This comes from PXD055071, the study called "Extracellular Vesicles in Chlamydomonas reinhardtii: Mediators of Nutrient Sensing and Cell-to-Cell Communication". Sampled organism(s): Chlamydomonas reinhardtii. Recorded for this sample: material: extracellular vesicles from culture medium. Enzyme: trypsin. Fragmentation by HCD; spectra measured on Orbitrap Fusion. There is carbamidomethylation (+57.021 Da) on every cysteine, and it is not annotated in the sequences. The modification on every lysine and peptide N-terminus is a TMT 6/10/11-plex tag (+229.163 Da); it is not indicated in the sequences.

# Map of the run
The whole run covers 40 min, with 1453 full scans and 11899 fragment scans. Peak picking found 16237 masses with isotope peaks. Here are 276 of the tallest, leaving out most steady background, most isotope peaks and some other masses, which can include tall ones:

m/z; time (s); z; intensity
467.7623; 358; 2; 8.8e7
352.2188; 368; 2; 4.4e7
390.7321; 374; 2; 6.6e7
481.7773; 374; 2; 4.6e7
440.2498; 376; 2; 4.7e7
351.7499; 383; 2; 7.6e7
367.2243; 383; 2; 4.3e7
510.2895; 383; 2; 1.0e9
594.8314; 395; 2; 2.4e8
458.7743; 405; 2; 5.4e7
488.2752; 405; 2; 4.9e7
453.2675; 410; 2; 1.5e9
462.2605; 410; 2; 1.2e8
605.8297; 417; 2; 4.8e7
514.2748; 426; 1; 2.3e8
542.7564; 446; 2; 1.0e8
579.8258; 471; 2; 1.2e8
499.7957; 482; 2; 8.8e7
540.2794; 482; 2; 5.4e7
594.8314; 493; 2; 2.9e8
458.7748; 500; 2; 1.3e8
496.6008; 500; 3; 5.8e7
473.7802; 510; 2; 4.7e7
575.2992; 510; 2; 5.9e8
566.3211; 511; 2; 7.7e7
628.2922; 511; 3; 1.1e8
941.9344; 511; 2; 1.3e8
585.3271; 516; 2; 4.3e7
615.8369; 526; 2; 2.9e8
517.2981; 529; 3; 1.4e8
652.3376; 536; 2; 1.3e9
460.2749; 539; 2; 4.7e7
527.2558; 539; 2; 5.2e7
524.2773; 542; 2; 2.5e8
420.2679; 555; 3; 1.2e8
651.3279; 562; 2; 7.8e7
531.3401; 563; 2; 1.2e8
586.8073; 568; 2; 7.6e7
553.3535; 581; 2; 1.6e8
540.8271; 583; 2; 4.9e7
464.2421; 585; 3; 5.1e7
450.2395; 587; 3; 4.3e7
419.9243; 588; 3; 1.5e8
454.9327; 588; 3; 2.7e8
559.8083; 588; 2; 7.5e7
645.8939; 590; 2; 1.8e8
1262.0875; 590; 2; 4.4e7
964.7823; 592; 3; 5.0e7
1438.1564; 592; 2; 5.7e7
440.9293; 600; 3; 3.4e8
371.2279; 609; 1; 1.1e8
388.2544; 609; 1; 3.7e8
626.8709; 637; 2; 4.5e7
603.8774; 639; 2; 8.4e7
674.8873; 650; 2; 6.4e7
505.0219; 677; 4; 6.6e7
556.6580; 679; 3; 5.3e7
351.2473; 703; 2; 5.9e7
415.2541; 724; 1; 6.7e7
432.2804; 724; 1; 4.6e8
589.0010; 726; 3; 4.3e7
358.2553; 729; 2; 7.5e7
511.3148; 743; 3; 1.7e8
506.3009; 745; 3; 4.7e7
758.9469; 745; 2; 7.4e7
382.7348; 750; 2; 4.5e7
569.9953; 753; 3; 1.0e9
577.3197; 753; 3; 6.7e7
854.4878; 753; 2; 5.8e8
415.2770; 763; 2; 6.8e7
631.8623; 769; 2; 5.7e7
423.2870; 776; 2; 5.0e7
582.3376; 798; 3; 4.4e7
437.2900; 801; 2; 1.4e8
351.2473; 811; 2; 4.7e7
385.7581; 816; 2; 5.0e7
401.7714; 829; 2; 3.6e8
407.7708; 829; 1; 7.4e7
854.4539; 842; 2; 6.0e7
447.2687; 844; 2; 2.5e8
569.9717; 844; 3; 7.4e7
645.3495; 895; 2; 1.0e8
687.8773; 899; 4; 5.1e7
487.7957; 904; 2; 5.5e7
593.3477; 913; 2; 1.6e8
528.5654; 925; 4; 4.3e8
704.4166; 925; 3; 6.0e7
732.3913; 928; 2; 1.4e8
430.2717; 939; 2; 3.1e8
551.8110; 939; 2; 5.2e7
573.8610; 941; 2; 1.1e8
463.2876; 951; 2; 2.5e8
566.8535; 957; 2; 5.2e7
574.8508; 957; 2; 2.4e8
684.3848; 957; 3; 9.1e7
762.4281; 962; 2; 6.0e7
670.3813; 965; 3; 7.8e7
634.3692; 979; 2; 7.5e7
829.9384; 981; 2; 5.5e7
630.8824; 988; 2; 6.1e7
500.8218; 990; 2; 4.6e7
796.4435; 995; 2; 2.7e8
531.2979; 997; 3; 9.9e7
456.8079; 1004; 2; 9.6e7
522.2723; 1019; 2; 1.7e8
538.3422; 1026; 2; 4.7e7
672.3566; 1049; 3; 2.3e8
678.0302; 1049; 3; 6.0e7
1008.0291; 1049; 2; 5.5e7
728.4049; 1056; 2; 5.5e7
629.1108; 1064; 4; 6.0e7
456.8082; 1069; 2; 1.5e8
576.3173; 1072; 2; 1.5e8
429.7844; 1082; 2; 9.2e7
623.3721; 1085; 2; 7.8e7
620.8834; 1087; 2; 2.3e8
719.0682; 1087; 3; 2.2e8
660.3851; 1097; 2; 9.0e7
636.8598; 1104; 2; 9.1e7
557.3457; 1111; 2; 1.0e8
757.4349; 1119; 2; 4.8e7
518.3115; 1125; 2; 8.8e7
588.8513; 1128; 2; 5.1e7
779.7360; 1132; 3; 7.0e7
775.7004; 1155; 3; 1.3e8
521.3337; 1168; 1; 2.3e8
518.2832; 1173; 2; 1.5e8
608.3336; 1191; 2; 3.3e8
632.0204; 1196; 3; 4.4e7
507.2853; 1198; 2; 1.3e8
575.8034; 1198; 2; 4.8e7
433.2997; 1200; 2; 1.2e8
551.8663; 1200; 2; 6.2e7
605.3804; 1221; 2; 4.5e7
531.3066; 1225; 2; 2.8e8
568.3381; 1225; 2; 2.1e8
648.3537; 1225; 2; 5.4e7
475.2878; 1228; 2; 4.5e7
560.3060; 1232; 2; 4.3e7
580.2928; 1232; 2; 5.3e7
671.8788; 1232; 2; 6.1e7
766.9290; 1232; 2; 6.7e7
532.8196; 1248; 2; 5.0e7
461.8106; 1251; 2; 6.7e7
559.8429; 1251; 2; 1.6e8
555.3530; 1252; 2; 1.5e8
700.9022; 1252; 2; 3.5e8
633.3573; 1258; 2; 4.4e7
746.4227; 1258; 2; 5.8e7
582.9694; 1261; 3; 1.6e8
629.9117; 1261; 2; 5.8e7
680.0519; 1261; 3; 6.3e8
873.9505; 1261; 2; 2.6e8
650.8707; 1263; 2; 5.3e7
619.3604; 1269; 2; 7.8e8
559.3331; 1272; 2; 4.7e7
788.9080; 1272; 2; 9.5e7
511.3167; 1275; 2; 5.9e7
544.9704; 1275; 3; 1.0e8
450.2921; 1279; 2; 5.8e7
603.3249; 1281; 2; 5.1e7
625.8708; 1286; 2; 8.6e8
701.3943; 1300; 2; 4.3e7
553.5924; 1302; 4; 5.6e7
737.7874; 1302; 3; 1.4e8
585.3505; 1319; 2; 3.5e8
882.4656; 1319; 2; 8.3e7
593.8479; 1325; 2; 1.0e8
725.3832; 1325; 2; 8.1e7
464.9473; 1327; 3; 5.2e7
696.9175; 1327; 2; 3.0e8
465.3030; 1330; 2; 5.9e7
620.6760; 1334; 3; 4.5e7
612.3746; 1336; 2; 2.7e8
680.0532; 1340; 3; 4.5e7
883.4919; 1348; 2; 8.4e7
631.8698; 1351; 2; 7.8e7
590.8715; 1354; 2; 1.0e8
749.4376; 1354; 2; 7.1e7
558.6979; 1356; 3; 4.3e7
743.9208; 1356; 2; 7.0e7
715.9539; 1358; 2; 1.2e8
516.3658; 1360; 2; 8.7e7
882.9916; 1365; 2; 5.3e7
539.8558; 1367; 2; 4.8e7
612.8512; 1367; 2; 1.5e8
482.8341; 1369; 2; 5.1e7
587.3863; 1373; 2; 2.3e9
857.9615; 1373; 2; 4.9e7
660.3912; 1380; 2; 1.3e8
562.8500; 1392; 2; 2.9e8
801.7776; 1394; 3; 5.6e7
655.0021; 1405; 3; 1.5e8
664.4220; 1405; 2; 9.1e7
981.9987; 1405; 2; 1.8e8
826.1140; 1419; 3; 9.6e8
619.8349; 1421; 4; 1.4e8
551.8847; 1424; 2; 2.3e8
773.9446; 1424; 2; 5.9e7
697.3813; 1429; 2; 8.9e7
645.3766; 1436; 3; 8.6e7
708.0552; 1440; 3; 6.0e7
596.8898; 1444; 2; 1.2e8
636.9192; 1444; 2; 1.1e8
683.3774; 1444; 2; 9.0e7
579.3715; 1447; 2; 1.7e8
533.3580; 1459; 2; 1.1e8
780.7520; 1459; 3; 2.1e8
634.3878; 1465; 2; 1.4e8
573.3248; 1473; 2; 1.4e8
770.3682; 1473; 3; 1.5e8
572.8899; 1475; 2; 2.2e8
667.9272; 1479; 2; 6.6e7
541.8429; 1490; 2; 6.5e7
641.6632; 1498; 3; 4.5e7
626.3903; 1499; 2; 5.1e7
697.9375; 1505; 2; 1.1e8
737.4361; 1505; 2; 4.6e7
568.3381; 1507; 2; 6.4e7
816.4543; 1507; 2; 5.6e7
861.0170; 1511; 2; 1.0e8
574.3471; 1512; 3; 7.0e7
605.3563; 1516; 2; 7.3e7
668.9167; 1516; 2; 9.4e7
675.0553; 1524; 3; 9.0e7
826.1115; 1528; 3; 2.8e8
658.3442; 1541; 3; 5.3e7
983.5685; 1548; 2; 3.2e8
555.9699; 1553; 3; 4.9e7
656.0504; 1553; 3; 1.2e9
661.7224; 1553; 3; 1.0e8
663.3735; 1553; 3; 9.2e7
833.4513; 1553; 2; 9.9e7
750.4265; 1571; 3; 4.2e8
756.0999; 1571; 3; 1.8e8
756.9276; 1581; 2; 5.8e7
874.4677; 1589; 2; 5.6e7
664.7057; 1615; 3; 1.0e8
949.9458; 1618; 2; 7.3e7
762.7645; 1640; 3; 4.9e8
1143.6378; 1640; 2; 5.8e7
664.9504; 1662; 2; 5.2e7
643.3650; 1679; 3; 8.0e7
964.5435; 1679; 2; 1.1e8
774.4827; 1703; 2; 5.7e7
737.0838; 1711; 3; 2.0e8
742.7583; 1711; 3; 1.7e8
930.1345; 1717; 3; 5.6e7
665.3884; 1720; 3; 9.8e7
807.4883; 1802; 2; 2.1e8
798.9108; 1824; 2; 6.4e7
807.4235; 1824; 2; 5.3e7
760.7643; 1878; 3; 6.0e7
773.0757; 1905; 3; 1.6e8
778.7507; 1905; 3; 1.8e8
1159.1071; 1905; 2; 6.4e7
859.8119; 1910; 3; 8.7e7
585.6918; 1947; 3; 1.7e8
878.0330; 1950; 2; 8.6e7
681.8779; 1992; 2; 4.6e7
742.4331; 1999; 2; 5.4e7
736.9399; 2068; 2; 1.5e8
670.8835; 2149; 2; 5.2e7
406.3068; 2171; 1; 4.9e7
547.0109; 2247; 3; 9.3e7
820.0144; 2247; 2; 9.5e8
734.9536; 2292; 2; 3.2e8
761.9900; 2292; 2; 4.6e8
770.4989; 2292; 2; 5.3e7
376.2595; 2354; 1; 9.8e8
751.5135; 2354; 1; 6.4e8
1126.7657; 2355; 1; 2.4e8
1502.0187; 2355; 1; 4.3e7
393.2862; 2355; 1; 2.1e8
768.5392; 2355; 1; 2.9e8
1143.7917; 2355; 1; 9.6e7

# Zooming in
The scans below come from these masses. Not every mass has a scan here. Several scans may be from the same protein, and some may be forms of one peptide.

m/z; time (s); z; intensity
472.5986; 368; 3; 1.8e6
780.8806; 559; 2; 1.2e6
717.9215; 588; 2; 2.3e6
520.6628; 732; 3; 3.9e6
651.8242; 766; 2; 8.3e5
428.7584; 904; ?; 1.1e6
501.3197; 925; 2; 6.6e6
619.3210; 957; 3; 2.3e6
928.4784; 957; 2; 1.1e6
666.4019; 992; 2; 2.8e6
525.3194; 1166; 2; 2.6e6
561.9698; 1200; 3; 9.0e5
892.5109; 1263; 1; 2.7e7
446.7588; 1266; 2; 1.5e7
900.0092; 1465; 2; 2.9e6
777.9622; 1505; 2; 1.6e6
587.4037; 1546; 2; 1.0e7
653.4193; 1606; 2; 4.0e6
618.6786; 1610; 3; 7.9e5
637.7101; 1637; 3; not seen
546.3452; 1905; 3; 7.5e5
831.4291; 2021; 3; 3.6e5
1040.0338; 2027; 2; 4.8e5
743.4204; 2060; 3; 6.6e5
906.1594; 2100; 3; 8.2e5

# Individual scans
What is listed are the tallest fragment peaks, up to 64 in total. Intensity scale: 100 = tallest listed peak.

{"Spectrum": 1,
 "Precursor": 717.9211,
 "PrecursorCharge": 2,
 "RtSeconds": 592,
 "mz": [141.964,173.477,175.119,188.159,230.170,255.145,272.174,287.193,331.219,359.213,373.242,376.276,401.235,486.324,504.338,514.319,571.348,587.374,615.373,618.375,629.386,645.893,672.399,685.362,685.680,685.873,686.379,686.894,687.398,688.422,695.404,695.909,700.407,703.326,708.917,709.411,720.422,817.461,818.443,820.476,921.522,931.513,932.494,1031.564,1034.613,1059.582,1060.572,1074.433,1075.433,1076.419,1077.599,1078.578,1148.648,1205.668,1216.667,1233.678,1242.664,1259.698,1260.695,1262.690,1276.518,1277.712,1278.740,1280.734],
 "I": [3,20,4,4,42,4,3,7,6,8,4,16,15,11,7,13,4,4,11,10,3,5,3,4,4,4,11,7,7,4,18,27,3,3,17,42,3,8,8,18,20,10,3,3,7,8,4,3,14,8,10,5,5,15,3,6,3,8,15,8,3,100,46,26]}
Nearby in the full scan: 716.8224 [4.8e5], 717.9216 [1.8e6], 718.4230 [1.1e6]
Annotated peaks: y1 376.276, y2 504.338, y3 618.375, y5 820.476, y6 921.522, y7 1034.613, y8 1148.648, b1 287.193, b2 401.235, b3 514.319, b4 615.373, b6 817.461, b7 931.513, b8 1059.582, a2 373.242, a3 486.324, a4 587.374, a8 1031.564, p-H2O 2+ 708.917, p-NH3 2+ 709.411, tag ion 230.170
Proposed peptide: GNLTTTNQK - confident
Source protein: DNA-directed RNA polymerase subunit beta'' (rpoC2, Q7PCJ6)

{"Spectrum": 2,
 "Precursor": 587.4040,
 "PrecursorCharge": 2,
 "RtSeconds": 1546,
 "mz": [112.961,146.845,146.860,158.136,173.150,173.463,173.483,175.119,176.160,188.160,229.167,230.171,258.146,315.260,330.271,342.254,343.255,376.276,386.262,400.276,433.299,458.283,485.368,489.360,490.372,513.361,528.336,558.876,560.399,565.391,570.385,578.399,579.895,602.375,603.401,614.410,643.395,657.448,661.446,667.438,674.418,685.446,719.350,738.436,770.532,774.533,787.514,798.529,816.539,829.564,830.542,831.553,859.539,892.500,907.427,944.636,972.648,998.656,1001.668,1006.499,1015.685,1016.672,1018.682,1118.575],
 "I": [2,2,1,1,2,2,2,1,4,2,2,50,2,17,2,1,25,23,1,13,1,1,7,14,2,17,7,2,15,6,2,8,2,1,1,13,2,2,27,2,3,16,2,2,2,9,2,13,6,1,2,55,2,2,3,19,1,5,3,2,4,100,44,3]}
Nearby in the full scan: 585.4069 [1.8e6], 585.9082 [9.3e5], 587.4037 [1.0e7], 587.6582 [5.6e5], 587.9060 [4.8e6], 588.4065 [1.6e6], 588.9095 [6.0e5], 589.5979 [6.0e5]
Annotated peaks: y1 376.276, y2 489.360, y3 560.399, y4 661.446, y5 774.533, y6 831.553, b1 343.255, b2 400.276, b3 513.361, b4 614.410, b5 685.446, b6 798.529, b5-H2O 667.438, a1 315.260, a3 485.368, a5 657.448, a6 770.532, p-H2O 2+ 578.399, tag ion 230.171
Proposed peptide: IGLTALK - confident
Source protein: DNA-directed RNA polymerase subunit alpha (rpoA, Q8HUH2)

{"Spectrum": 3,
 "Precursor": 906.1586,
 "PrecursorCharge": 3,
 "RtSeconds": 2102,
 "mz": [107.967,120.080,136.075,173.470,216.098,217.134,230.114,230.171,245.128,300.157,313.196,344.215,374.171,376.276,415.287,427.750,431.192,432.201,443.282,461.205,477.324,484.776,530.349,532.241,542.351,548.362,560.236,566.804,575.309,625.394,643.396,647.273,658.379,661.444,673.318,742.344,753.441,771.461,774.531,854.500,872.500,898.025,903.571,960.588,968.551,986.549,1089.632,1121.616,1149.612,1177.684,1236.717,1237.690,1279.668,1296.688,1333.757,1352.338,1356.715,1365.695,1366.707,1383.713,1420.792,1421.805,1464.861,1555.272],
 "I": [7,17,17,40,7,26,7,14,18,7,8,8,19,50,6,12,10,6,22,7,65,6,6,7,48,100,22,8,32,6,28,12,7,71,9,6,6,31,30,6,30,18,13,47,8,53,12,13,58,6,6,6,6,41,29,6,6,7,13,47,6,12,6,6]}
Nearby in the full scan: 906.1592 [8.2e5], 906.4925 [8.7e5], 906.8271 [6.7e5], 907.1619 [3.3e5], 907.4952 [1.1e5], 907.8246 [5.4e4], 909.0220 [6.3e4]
Annotated peaks: y1 376.276, y2 477.324, y3 548.362, y4 661.444, y5 774.531, y6 903.571, y7 960.588, y8 1089.632, y9 1236.717, y10 1333.757, y11 1420.792, b1 344.215, b2 443.282, b3 542.351, b4 643.396, b5 771.461, b6 872.500, b7 986.549, b8 1149.612, b9 1296.688, b10 1383.713, y3-H2O 530.349, y10-H2O 2+ 658.379, b4-H2O 625.394, b5-H2O 753.441, b6-H2O 854.500, b9-NH3 1279.668, b10-H2O 1365.695, a2 415.287, a8 1121.616, int. TN 216.098, int. PF-CO 217.134, int. TQ 230.114, int. PF 245.128, int. GEL 300.157, int. PFE 374.171, int. PFEG 431.192, int. SPFE 461.205, int. PFEGE 560.236, int. PFEGEL 673.318, Imm-F 120.080, Imm-Y 136.075, tag ion 230.171
Proposed peptide: NVVTQTNYFSPFEGELLATK - confident
Source protein: DNA-directed RNA polymerase subunit beta'' (rpoC2, Q7PCJ6)

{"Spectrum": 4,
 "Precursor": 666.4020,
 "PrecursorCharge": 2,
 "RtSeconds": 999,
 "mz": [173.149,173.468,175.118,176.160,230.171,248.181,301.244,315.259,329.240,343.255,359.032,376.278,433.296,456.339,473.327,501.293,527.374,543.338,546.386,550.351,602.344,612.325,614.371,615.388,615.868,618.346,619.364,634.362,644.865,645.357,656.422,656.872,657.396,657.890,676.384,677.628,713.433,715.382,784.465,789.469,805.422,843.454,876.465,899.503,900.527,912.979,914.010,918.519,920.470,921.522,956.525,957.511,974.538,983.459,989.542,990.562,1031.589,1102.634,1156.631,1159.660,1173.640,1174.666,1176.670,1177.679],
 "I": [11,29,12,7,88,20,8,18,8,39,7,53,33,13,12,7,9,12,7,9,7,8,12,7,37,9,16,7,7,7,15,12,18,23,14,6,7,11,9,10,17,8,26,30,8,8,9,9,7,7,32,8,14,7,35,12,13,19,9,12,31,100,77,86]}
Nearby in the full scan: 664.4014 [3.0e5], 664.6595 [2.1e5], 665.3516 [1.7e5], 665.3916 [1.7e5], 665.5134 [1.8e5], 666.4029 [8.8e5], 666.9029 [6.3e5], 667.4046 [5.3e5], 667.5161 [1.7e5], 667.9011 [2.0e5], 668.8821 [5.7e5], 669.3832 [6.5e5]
Annotated peaks: y1 376.278, y2 433.296, y4 619.364, y5 676.384, y6 805.422, y7 876.465, y8 989.542, b1 343.255, b2 456.339, b3 527.374, b4 656.422, b5 713.433, b6 784.465, b7 899.503, b8 956.525, y4-NH3 602.344, a1 315.259, p-H2O 2+ 657.396, p-NH3 2+ 657.890, tag ion 230.171
Proposed peptide: IIAEGADGK - confident
Source protein: DnaJ homolog subfamily C member 2 (CHLRE_01g003376v5, Q6JX09)

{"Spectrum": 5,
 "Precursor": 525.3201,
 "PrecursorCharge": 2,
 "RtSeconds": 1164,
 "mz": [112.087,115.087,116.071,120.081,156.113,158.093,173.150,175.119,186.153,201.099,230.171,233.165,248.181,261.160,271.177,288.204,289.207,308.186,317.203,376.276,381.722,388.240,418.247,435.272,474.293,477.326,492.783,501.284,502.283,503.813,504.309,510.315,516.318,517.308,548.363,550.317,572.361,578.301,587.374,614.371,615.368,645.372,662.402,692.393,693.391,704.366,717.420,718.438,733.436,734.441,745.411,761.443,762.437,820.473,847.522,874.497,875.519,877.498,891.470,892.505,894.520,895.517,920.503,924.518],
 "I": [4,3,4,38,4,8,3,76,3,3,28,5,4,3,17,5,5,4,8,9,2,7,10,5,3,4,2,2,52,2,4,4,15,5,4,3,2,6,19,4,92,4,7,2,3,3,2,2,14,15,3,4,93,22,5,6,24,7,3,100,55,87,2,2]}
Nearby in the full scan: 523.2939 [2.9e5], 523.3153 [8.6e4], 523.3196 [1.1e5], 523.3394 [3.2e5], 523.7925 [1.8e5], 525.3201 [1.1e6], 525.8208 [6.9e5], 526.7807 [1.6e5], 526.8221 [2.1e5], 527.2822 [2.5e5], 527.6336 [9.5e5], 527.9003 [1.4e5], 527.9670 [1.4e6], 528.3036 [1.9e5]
Annotated peaks: y1 175.119, y2 288.204, y3 435.272, y5 662.402, y6 733.436, b1 317.203, b2 388.240, b3 502.283, b4 615.368, b5 762.437, b6 875.519, y1-NH3 158.093, y2-NH3 271.177, y3-NH3 418.247, y5-NH3 645.372, b5-NH3 745.411, a1 289.207, a3 474.293, a4 587.374, a5 734.441, a6 847.522, p-H2O 2+ 516.318, int. IF-CO 233.165, int. IF 261.160, Imm-R-NH3 112.087, Imm-F 120.081, tag ion 230.171
Proposed peptide: SANIFIR - confident
Source protein: Protein kinase domain-containing protein (CHLRE_02g117050v5, A0A2K3E3D1)

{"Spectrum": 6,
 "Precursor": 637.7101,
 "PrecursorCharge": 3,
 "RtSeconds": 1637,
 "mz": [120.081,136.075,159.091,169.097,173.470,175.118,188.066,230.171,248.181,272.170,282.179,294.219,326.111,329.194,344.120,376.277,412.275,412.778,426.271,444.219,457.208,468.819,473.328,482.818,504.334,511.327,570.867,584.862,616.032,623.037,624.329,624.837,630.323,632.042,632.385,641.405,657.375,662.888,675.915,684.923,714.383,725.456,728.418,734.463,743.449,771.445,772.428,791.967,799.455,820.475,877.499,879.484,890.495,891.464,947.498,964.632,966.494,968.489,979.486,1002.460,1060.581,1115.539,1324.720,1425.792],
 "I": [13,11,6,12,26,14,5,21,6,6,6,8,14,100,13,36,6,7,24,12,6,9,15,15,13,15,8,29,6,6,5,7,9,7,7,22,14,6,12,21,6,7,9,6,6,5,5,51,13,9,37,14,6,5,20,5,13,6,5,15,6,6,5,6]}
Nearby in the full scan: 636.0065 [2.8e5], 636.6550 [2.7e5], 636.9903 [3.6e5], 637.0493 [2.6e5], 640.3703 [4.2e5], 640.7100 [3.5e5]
Annotated peaks: y1 175.118, y2 272.170, y3 329.194, y4 444.219, y6 630.323, y9 947.498, y10 1060.581, b1 2+ 294.219, b3 2+ 426.271, b4 964.632, b4 2+ 482.818, b5 2+ 511.327, b6 2+ 584.862, b7 2+ 641.405, b8 2+ 684.923, b9 2+ 734.463, b10 2+ 791.967, b11 2+ 820.475, b8-H2O 2+ 675.915, b9-H2O 2+ 725.456, p-NH3 3+ 632.042, Imm-F 120.081, Imm-Y 136.075, tag ion 230.171
Proposed peptide: KTYIGFLSVN[Deamidated]GPR - confident
Source protein: DNA-directed RNA polymerase subunit alpha (rpoA, Q8HUH2)

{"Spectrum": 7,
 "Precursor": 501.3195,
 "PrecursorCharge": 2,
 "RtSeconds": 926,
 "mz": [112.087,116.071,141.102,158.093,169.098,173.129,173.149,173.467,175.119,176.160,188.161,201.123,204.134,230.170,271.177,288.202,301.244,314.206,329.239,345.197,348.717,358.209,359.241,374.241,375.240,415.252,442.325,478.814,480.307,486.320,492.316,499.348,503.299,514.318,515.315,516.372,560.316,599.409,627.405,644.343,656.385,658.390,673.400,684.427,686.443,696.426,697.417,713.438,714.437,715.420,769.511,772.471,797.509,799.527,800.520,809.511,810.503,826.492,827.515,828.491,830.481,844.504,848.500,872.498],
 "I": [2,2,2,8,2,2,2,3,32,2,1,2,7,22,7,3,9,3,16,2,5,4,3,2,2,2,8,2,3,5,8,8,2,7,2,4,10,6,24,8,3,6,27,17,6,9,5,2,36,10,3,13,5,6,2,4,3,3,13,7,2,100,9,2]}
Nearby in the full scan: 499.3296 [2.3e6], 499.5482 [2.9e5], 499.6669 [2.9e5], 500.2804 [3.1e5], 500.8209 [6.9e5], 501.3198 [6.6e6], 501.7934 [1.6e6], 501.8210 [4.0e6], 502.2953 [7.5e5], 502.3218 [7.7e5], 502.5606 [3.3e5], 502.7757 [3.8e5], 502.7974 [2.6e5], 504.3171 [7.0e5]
Annotated peaks: y1 175.119, y2 288.202, y3 375.240, y4 503.299, y5 560.316, y6 673.400, b1 329.239, b2 442.325, b3 499.348, b4 627.405, b5 714.437, b6 827.515, y1-NH3 158.093, y2-NH3 271.177, y3-NH3 358.209, b5-H2O 696.426, b5-NH3 697.417, b6-H2O 809.511, b6-NH3 810.503, a1 301.244, a4 599.409, a5 686.443, a6 799.527, p-H2O 2+ 492.316, int. SL-CO 173.129, int. SL 201.123, Imm-R-NH3 112.087, tag ion 230.170
Proposed peptide: VLGQSLR - confident
Source protein: Hexosyltransferase (CHLRE_10g422450v5, A0A2K3D996)

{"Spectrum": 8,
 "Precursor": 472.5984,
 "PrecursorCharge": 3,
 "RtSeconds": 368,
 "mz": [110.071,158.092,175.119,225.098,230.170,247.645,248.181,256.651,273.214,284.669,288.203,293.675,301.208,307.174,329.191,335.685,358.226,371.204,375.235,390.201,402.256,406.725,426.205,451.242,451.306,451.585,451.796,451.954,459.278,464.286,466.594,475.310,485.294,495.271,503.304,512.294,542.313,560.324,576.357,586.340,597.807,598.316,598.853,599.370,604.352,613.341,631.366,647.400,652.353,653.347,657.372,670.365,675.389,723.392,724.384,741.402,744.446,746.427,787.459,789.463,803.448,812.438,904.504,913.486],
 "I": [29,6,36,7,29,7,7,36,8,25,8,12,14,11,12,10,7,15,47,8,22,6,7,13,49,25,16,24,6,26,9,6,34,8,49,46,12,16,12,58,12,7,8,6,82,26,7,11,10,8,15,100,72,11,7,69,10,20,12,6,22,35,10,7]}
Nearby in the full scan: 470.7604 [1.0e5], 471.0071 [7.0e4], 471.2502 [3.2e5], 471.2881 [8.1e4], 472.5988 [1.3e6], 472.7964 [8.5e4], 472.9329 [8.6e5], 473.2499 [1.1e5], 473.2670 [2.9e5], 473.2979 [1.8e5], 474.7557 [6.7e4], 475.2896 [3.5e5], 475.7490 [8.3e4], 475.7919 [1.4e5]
Annotated peaks: y1 175.119, y2 288.203, y3 375.235, y4 512.294, y4 2+ 256.651, y5 613.341, y5 2+ 307.174, y6 670.365, y6 2+ 335.685, y7 741.402, y7 2+ 371.204, y8 812.438, y8 2+ 406.725, y9 913.486, b1 301.208, b2 402.256, b3 503.304, b4 604.352, b5 675.389, b6 746.427, b7 803.448, b8 904.504, y1-NH3 158.092, y4-NH3 495.271, y4-H2O 2+ 247.645, y6-H2O 652.353, y7-H2O 723.392, b3-H2O 485.294, b4-H2O 586.340, b5-H2O 657.372, a1 273.214, a3 475.310, a4 576.357, p-H2O 3+ 466.594, int. HS 225.098, Imm-H 110.071, tag ion 230.170
Proposed peptide: ATTTAAGTHSIR - confident
Source protein: Uncharacterized protein (CHLRE_04g226850v5, A0A2K3DUQ0)

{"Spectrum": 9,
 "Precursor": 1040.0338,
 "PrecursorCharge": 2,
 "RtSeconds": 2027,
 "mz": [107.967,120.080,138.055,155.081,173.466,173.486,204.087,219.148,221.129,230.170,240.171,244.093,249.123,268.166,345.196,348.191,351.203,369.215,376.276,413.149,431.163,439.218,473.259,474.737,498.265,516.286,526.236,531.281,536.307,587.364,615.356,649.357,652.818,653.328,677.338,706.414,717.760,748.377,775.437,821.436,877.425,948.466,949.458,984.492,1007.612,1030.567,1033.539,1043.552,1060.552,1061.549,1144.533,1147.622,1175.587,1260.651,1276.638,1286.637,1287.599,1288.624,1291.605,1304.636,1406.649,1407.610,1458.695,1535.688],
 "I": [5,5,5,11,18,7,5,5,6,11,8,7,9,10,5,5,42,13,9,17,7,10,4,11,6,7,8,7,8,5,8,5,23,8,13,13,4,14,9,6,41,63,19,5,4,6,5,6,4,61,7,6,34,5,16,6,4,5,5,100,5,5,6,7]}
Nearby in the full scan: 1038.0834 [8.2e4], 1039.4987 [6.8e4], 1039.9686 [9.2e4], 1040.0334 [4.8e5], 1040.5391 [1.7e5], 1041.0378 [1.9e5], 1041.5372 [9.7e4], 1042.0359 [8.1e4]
Annotated peaks: y8 775.437, b1 345.196, b2 473.259, b4 677.338, b5 748.377, b6 877.425, b7 948.466, b8 1061.549, b9 1175.587, b10 1304.636, b12 1458.695, b8-H2O 1043.552, b10-H2O 1286.637, b10-NH3 1287.599, a10 1276.638, int. PG 155.081, int. TF-CO 221.129, int. NE 244.093, int. TF 249.123, int. PGL 268.166, int. TFV 348.191, int. PGLT 369.215, int. PGLTF 516.286, Imm-F 120.080, tag ion 230.170
Proposed peptide: DQGFAEAINEPGLTFVAA - confident
Source protein: Uncharacterized protein (CHLRE_04g226850v5, A0A2K3DUQ0)

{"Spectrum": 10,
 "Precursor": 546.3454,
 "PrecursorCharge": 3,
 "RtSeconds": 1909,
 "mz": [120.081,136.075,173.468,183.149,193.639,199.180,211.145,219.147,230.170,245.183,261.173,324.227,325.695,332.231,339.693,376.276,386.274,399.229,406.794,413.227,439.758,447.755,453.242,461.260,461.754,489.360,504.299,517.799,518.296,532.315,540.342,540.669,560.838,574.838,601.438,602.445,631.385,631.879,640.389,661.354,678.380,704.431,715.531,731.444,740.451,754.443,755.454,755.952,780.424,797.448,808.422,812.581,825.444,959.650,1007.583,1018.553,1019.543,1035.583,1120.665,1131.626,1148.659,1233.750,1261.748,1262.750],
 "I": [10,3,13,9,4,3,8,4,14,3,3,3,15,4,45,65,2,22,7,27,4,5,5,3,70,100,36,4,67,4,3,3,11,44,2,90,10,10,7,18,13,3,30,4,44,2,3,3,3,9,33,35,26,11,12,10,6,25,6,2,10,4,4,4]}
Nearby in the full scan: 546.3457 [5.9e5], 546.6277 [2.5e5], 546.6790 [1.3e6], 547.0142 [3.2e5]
Annotated peaks: y1 376.276, y2 489.360, y2 2+ 245.183, y3 602.445, y4 715.531, y5 812.581, y5 2+ 406.794, y6 959.650, b1 386.274, b1 2+ 193.639, b3 678.380, b3 2+ 339.693, b4 825.444, b4 2+ 413.227, b5 2+ 461.754, b6 1035.583, b6 2+ 518.296, b7 1148.659, b7 2+ 574.838, b8 1261.748, b8 2+ 631.385, y8-H2O 1233.750, b3-NH3 661.354, b4-NH3 808.422, b5-NH3 2+ 453.242, b6-NH3 1018.553, a4 797.448, a6 1007.583, a7 1120.665, p-H2O 3+ 540.342, p-NH3 3+ 540.669, int. PL-CO 183.149, int. PL 211.145, int. PLL 324.227, Imm-F 120.081, Imm-Y 136.075, tag ion 230.170, b8 M+1 1262.750
Proposed peptide: RYEFPLLLK - confident
Source protein: DNA-directed RNA polymerase subunit beta'' (rpoC2, Q7PCJ6)

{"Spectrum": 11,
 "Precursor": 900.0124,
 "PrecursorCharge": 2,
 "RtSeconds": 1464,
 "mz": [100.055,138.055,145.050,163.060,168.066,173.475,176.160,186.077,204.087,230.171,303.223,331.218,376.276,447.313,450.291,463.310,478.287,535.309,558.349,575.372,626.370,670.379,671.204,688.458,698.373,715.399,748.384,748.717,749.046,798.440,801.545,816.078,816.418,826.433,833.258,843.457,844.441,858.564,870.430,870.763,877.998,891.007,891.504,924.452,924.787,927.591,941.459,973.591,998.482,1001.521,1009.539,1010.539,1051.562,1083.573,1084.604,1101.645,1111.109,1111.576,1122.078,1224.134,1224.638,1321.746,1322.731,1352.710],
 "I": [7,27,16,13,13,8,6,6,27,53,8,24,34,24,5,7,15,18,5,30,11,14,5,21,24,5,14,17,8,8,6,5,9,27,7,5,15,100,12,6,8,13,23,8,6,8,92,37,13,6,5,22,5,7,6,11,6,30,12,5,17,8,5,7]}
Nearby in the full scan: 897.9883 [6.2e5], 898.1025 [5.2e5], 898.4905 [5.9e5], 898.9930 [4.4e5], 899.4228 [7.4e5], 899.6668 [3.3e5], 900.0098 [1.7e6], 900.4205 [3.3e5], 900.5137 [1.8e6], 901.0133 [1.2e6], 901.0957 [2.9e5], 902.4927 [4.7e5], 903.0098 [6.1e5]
Annotated peaks: y1 376.276, y2 447.313, y3 575.372, y4 688.458, y5 801.545, y6 858.564, y7 973.591, y8 1101.645, y10 1321.746, b1 331.218, b2 478.287, b3 535.309, b4 698.373, b5 826.433, b6 941.459, b7 998.482, b10 1352.710, y3-NH3 558.349, a1 303.223, a2 450.291, a4 670.379, a5 798.440, p-H2O 2+ 891.007, p-NH3 2+ 891.504, tag ion 230.171
Proposed peptide: TFGYQN[Deamidated]GIIQAK - confident
Source protein: DNA-directed RNA polymerase subunit beta'' (rpoC2, Q7PCJ6)

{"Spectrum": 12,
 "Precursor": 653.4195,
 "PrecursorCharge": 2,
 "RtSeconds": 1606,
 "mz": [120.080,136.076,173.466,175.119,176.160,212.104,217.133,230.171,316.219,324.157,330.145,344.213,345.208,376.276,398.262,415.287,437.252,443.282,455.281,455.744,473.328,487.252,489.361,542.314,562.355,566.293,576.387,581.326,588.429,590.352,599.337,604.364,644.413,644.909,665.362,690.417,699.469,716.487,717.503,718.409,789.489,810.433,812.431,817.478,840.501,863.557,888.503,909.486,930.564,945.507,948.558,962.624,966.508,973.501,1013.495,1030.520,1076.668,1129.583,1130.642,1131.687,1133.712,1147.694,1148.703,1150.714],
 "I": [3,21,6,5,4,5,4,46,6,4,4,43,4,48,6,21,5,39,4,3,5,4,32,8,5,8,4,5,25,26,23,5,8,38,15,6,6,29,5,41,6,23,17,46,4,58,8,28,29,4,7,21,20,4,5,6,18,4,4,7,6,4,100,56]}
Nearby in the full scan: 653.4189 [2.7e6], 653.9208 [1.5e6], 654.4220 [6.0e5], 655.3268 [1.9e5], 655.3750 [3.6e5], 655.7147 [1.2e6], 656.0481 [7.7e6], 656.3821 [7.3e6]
Annotated peaks: y1 376.276, y2 489.361, y3 588.429, y4 716.487, y5 863.557, y6 962.624, b1 344.213, b2 443.282, b3 590.352, b4 718.409, b5 817.478, b6 930.564, a1 316.219, a2 415.287, a3 562.355, a4 690.417, a5 789.489, p-H2O 2+ 644.413, p-NH3 2+ 644.909, Imm-F 120.080, tag ion 230.171
Proposed peptide: NVFQVIK - confident
Source protein: DNA-directed RNA polymerase subunit beta'' (rpoC2, Q7PCJ6)

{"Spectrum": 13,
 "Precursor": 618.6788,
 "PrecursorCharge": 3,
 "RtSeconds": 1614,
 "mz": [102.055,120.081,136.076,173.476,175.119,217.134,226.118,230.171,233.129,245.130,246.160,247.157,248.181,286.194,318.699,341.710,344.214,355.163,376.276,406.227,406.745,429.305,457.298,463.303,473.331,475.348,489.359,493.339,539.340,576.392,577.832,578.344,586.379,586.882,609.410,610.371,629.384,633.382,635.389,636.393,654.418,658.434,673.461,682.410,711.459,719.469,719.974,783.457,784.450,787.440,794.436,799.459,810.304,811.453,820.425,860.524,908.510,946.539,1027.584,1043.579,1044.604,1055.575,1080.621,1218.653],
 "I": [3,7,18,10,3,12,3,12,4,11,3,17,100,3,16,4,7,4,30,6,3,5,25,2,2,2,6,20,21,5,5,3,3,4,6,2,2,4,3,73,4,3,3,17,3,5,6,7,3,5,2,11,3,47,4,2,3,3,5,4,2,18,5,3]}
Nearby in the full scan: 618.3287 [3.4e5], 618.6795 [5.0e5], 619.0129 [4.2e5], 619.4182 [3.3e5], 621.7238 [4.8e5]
Annotated peaks: y1 376.276, y2 539.340, y3 636.393, y3 2+ 318.699, y4 799.459, y6 1043.579, b1 344.214, b2 457.298, b4 682.410, b5 811.453, b6 908.510, b7 1055.575, a2 429.305, a4 654.418, a5 783.457, a7 1027.584, int. PF-CO 217.134, int. PQ 226.118, int. PF 245.130, int. PQE 355.163, Imm-E 102.055, Imm-F 120.081, Imm-Y 136.076, tag ion 230.171
Proposed peptide: NLPQEPFYPYK - confident
Source protein: Peptidase C1A papain C-terminal domain-containing protein (CHLRE_02g095087v5, A0A2K3E1P5)

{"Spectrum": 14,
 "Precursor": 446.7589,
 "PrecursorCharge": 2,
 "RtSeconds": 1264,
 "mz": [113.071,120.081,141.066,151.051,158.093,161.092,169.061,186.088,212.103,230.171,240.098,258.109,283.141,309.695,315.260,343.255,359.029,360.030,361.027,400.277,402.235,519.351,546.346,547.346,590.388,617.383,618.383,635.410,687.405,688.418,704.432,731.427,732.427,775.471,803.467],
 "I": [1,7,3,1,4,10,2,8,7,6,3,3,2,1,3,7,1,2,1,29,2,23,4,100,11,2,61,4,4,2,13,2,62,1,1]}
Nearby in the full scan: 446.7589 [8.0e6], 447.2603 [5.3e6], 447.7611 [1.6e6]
Annotated peaks: y2 161.092, b1 343.255, b2 400.277, b3 547.346, b4 618.383, b5 732.427, b6 803.467, y3-NH3 258.109, a1 315.260, a3 519.351, a4 590.388, a5 704.432, a6 775.471, int. AN-CO 158.093, int. AN 186.088, Imm-F 120.081, tag ion 230.171
Proposed peptide: LGFANAA - confident
Source protein: Uncharacterized protein (CHLRE_04g226850v5, A0A2K3DUQ0)

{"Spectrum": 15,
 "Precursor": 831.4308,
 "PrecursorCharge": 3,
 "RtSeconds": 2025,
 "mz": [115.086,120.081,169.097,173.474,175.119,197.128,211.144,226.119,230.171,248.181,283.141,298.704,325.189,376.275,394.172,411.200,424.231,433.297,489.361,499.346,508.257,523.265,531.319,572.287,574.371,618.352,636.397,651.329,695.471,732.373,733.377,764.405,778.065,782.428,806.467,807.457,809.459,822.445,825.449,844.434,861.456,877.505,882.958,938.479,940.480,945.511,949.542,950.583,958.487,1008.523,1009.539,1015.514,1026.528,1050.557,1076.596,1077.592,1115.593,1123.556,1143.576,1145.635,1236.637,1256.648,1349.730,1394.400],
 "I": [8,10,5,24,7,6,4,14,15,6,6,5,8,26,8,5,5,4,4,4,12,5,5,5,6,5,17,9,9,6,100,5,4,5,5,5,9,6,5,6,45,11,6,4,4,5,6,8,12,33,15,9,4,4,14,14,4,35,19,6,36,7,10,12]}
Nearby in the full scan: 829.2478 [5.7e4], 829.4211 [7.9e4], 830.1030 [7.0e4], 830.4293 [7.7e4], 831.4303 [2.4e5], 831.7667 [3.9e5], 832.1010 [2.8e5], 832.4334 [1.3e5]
Annotated peaks: y1 175.119, y4 523.265, y5 651.329, y6 764.405, y7 861.456, y8 1008.523, y9 1123.556, y10 1236.637, y11 1349.730, b3 531.319, b4 618.352, b5 733.377, b7 958.487, b8 1015.514, b9 1143.576, b10 1256.648, y7-NH3 844.434, b7-H2O 940.480, int. PI 211.144, int. PQ 226.119, int. PQG 283.141, int. PQGQ 411.200, Imm-F 120.081, tag ion 230.171
Proposed peptide: GLMSDPQGQIIDFPIQSNFR - confident
Source protein: DNA-directed RNA polymerase subunit beta'' (rpoC2, Q7PCJ6)

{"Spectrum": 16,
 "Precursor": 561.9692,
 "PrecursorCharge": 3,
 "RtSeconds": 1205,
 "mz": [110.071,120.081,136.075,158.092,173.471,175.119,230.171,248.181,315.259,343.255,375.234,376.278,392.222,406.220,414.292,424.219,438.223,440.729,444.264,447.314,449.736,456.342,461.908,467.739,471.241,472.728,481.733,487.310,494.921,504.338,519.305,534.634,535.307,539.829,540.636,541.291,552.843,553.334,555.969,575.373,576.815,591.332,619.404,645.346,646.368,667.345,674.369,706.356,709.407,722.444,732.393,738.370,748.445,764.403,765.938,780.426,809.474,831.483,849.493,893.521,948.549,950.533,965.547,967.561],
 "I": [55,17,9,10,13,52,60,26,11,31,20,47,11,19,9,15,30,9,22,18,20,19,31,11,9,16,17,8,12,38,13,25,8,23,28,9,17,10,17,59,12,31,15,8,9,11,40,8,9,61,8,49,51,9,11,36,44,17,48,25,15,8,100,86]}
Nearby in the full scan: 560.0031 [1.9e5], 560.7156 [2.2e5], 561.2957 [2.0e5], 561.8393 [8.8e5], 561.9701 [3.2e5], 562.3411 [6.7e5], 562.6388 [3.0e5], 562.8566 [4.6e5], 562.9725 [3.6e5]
Annotated peaks: y1 376.278, y2 504.338, y3 575.373, y4 722.444, y5 809.474, b2 444.264, b3 591.332, b4 738.370, b5 2+ 438.223, b6 2+ 481.733, y2-NH3 487.310, b4-CH4SO 674.369, b6-H2O 2+ 472.728, p-CH4SO 3+ 540.636, p-H2O 3+ 555.969, Imm-H 110.071, Imm-F 120.081, tag ion 230.171
Proposed peptide: VDFM[Oxidation]HSFAQK - confident
Source protein: DNA-directed RNA polymerase subunit beta'' (rpoC2, Q7PCJ6)

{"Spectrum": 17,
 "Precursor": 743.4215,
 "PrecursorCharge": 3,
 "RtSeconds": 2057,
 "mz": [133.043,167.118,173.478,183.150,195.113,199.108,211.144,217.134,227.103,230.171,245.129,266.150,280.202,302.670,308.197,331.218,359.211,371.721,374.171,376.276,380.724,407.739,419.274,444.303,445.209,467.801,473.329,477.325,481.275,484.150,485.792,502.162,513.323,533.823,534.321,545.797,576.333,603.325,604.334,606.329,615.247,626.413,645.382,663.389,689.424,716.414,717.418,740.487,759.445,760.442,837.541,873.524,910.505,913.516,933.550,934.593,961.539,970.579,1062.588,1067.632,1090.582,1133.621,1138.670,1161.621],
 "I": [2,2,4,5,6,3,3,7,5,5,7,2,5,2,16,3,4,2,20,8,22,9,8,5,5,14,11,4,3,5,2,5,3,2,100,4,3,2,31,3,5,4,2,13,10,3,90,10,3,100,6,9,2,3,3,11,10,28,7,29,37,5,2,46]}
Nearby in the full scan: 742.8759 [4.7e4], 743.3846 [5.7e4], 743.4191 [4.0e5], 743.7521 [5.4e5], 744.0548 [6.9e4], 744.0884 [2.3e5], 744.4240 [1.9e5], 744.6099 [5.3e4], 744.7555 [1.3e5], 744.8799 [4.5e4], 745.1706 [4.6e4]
Annotated peaks: y1 376.276, y2 477.325, y4 663.389, y5 760.442, y5 2+ 380.724, y6 873.524, y7 970.579, y7 2+ 485.792, y8 1067.632, y8 2+ 534.321, y9 1138.670, b1 331.218, b2 444.303, b3 604.334, b4 717.418, b6 961.539, b7 1090.582, b8 1161.621, y4-H2O 645.382, y5-H2O 2+ 371.721, a4 689.424, a6 933.550, a7 1062.588, a8 1133.621, int. PP-CO 167.118, int. LP-CO 183.150, int. PP 195.113, int. PE-CO 199.108, int. LP 211.144, int. PF-CO 217.134, int. PE 227.103, int. PF 245.129, int. APP 266.150, int. PPL 308.197, int. PFE 374.171, int. PFEA 445.209, Imm-C(cam) 133.043, tag ion 230.171
Proposed peptide: TLCLPFEAPPLPEGTK - confident
Source protein: proline--tRNA ligase (CHLRE_10g429100v5, A0A2K3D9Q8)

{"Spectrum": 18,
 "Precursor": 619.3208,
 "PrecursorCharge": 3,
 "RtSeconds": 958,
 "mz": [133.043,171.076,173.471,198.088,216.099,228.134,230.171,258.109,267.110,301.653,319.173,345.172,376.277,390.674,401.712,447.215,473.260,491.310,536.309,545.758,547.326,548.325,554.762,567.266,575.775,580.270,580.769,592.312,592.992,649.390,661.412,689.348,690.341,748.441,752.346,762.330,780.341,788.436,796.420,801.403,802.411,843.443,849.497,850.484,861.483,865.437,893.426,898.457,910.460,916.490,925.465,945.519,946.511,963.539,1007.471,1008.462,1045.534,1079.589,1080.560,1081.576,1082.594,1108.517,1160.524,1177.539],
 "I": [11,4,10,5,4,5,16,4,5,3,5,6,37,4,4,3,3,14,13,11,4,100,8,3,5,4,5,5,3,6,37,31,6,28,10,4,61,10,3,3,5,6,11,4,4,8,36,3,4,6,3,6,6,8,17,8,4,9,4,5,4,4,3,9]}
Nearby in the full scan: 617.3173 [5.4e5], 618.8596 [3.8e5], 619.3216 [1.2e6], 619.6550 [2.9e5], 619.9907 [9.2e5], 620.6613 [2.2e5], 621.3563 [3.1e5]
Annotated peaks: y1 376.277, y3 548.325, y4 661.412, y5 748.441, y6 849.497, y7 963.539, b5 780.341, b6 893.426, b7 1007.471, b8 1108.517, y7-H2O 945.519, y7-NH3 946.511, b3-H2O 473.260, b5-H2O 762.330, b9-H2O 1177.539, a5 752.346, a6 865.437, int. NT-H2O 198.088, int. NT 216.099, int. LN 228.134, Imm-C(cam) 133.043, tag ion 230.171
Proposed peptide: SSSECLNTSLGDK - confident
Source protein: DNA-directed RNA polymerase subunit beta'' (rpoC2, Q7PCJ6)

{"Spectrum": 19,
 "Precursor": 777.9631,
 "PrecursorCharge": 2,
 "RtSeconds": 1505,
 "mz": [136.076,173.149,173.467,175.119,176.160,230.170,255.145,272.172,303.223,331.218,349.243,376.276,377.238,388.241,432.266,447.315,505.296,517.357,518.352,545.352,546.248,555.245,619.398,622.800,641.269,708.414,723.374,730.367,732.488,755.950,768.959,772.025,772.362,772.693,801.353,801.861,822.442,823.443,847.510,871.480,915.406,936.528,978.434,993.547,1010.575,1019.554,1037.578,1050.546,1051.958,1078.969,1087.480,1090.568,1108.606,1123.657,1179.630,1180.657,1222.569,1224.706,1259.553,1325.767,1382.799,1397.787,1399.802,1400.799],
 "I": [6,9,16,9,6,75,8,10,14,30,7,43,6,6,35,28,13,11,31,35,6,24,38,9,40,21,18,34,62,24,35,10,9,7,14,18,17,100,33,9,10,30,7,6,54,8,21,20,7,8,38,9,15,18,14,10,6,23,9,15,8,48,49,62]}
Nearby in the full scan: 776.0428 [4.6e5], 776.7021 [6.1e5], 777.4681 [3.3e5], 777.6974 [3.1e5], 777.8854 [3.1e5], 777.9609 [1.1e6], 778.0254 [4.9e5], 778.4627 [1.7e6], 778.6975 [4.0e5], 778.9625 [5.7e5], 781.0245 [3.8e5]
Annotated peaks: y1 376.276, y2 447.315, y3 518.352, y4 619.398, y5 732.488, y6 847.510, y7 1010.575, y8 1123.657, y9 1224.706, b1 331.218, b2 432.266, b3 545.352, b4 708.414, b5 823.443, b6 936.528, b7 1037.578, b8 1108.606, y7-NH3 993.547, b7-H2O 1019.554, a1 303.223, a3 517.357, p-H2O 2+ 768.959, Imm-Y 136.076, tag ion 230.170
Proposed peptide: TTIYDLTAAK - confident
Source protein: Peptidase C1A papain C-terminal domain-containing protein (CHLRE_02g095087v5, A0A2K3E1P5)

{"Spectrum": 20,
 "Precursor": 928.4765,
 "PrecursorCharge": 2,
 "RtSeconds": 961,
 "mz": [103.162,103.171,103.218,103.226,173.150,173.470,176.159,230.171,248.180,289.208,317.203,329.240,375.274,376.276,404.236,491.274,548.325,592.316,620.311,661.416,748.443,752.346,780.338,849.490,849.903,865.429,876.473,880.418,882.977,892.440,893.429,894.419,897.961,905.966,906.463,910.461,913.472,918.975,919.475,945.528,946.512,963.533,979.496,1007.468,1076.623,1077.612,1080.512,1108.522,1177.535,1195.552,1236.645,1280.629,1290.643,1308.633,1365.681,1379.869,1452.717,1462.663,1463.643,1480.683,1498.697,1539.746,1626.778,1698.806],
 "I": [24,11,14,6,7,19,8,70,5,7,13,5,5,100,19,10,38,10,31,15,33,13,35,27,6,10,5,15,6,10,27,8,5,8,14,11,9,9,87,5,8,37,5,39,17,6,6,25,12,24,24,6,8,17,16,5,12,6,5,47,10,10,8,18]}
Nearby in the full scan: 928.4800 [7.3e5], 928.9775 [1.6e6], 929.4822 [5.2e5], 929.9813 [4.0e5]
Same neutral mass as scan 18, at another charge and at about the same time. Shared peaks include that scan's b7, b8, y1, y3, y4, y5, y6 and y7.
Annotated peaks: y1 376.276, y3 548.325, y4 661.416, y5 748.443, y6 849.490, y7 963.533, y8 1076.623, y9 1236.645, y10 1365.681, y11 1452.717, y12 1539.746, b1 317.203, b2 404.236, b3 491.274, b4 620.311, b5 780.338, b6 893.429, b7 1007.468, b8 1108.522, b9 1195.552, b10 1308.633, b12 1480.683, y7-H2O 945.528, y7-NH3 946.512, b9-H2O 1177.535, b10-H2O 1290.643, b12-H2O 1462.663, b12-NH3 1463.643, a1 289.208, a4 592.316, a5 752.346, a6 865.429, p-H2O 2+ 919.475, tag ion 230.171
Proposed peptide: SSSECLNTSLGDK - confident
Source protein: DNA-directed RNA polymerase subunit beta'' (rpoC2, Q7PCJ6)

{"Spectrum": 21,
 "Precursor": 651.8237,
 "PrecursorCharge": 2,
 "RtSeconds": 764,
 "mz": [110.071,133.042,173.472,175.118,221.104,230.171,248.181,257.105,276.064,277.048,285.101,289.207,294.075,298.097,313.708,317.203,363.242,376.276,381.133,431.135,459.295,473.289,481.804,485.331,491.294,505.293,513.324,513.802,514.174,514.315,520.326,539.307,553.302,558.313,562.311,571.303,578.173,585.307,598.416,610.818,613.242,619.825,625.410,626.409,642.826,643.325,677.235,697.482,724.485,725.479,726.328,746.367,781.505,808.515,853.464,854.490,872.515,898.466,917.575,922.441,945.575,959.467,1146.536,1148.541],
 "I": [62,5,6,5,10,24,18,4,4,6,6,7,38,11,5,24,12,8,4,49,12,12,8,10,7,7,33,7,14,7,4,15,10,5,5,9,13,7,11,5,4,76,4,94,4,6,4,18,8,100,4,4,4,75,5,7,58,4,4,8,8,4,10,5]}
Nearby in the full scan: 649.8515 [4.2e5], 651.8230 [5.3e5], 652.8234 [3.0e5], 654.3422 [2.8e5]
Annotated peaks: y2 294.075, y3 431.135, y4 578.173, y5 677.235, b1 317.203, b3 513.324, b4 626.409, b5 725.479, b6 872.515, b7 2+ 505.293, b8 2+ 585.307, y2-H2O 276.064, y4-CH4SO 514.174, y5-CH4SO 613.242, y6-CH4SO 726.328, y8-CH4SO 922.441, b6-CH4SO 808.515, b7-CH4SO 945.575, a1 289.207, a3 485.331, a4 598.416, a5 697.482, p-CH4SO 2+ 619.825, p-H2O 2+ 642.826, int. M[Oxidation]H-CO 257.105, int. M[Oxidation]H 285.101, int. HC 298.097, Imm-H 110.071, Imm-C(cam) 133.042, tag ion 230.171, p-H2O 2+ M+1 643.325
Proposed peptide: SPVLVM[Oxidation]HCD - confident
Source protein: UspA domain-containing protein (CHLRE_12g542350v5, A8IXZ2)

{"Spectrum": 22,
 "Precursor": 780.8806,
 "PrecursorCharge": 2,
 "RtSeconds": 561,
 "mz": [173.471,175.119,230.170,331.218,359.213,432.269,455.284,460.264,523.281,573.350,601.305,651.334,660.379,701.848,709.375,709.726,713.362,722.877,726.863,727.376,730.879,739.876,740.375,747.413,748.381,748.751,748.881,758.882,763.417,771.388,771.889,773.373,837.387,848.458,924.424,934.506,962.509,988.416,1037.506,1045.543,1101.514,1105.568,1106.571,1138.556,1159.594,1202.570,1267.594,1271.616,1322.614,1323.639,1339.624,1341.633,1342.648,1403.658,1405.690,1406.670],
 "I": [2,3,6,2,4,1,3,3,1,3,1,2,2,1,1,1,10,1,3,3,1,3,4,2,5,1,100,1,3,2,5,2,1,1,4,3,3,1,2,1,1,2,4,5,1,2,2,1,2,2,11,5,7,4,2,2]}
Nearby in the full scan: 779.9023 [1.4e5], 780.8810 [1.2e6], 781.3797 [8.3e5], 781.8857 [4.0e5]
Annotated peaks: y1 175.119, y8 988.416, y9 1101.514, y10 1202.570, b1 359.213, b2 460.264, b3 573.350, b4 660.379, b5 747.413, b6 848.458, b7 962.509, y7-CH4SO 837.387, y8-CH4SO 924.424, y9-CH4SO 1037.506, y10-CH4SO 1138.556, b8-CH4SO 1045.543, a1 331.218, a2 432.269, a7 934.506, p-CH4SO 2+ 748.881, p-H2O 2+ 771.889, tag ion 230.170
Proposed peptide: ETISSTNM[Oxidation]NYR - fairly confident
Source protein: DNA-directed RNA polymerase subunit alpha (rpoA, Q8HUH2)

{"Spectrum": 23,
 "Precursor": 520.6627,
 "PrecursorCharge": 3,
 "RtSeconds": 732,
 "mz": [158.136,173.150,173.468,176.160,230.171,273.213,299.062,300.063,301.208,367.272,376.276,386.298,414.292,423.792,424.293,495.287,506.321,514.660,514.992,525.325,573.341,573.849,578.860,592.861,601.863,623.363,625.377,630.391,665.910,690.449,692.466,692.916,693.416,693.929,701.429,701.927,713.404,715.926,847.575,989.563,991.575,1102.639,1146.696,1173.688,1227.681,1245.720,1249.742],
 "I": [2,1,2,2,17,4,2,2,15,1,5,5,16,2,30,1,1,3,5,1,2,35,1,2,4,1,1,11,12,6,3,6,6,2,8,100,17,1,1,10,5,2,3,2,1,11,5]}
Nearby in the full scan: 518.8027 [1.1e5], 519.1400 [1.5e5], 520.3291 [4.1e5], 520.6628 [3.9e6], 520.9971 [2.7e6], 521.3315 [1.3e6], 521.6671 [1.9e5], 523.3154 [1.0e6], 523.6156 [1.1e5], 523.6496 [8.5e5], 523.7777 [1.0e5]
Annotated peaks: y1 376.276, y2 2+ 367.272, y3 847.575, y3 2+ 424.293, y5 2+ 525.325, y6 1146.696, y6 2+ 573.849, y7 2+ 630.391, b1 301.208, b2 414.292, b5 713.404, b7 2+ 592.861, a1 273.213, a2 386.298, p-H2O 3+ 514.660, p-NH3 3+ 514.992, tag ion 230.171
Proposed peptide: ALPSDNKK - confident
Source protein: DNA-directed RNA polymerase subunit beta'' (rpoC2, Q7PCJ6)

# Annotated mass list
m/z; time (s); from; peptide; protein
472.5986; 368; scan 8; ATTTAAGTHSIR; Uncharacterized protein (A0A2K3DUQ0)
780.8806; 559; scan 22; ETISSTNM[Oxidation]NYR; rpoA
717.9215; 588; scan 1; GNLTTTNQK; rpoC2
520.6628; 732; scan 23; ALPSDNKK; rpoC2
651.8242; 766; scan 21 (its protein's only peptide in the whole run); SPVLVM[Oxidation]HCD; UspA domain-containing protein (A8IXZ2) (rests on one peptide)
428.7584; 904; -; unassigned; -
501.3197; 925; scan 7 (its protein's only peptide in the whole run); VLGQSLR; Hexosyltransferase (A0A2K3D996) (rests on one peptide)
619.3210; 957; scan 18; SSSECLNTSLGDK; rpoC2
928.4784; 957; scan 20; SSSECLNTSLGDK; rpoC2
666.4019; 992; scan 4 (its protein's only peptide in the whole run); IIAEGADGK; DnaJ homolog subfamily C member 2 (Q6JX09) (rests on one peptide)
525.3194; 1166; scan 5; SANIFIR; Protein kinase domain-containing protein (A0A2K3E3D1)
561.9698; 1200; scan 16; VDFM[Oxidation]HSFAQK; rpoC2
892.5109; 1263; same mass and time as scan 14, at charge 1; LGFANAA; Uncharacterized protein (A0A2K3DUQ0)
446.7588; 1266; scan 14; LGFANAA; Uncharacterized protein (A0A2K3DUQ0)
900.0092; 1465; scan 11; TFGYQN[Deamidated]GIIQAK; rpoC2
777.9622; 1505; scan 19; TTIYDLTAAK; Peptidase C1A papain C-terminal domain-containing protein (A0A2K3E1P5)
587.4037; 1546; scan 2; IGLTALK; rpoA
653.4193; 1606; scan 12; NVFQVIK; rpoC2
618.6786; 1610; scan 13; NLPQEPFYPYK; Peptidase C1A papain C-terminal domain-containing protein (A0A2K3E1P5)
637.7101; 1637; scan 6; KTYIGFLSVN[Deamidated]GPR; rpoA
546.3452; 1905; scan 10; RYEFPLLLK; rpoC2
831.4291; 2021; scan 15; GLMSDPQGQIIDFPIQSNFR; rpoC2
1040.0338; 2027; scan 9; DQGFAEAINEPGLTFVAA; Uncharacterized protein (A0A2K3DUQ0)
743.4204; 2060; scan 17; TLCLPFEAPPLPEGTK; proline--tRNA ligase (A0A2K3D9Q8)
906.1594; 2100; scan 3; NVVTQTNYFSPFEGELLATK; rpoC2

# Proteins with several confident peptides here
- Scans 1, 3, 10, 11, 12, 15, 16, 18, 20 and 23: 9 peptides of DNA-directed RNA polymerase subunit beta'' (rpoC2, Q7PCJ6). These scans cover residues 254-273, 629-637, 1355-1367, 1470-1478, 1647-1654, 1916-1925, 2031-2050, 2332-2343 and 2612-2618 of its 3120 residues.
- Scans 2, 6 and 22: 3 peptides of DNA-directed RNA polymerase subunit alpha (rpoA, Q8HUH2). These scans cover residues 105-115, 119-131 and 201-207 of its 550 residues.
- Scans 8, 9 and 14: 3 peptides of Uncharacterized protein (CHLRE_04g226850v5, A0A2K3DUQ0). These scans cover residues 161-178, 357-368 and 572-578 of its 578 residues.
- Scans 13 and 19: 2 peptides of Peptidase C1A papain C-terminal domain-containing protein (CHLRE_02g095087v5, A0A2K3E1P5). These scans cover residues 294-304 and 327-336 of its 683 residues.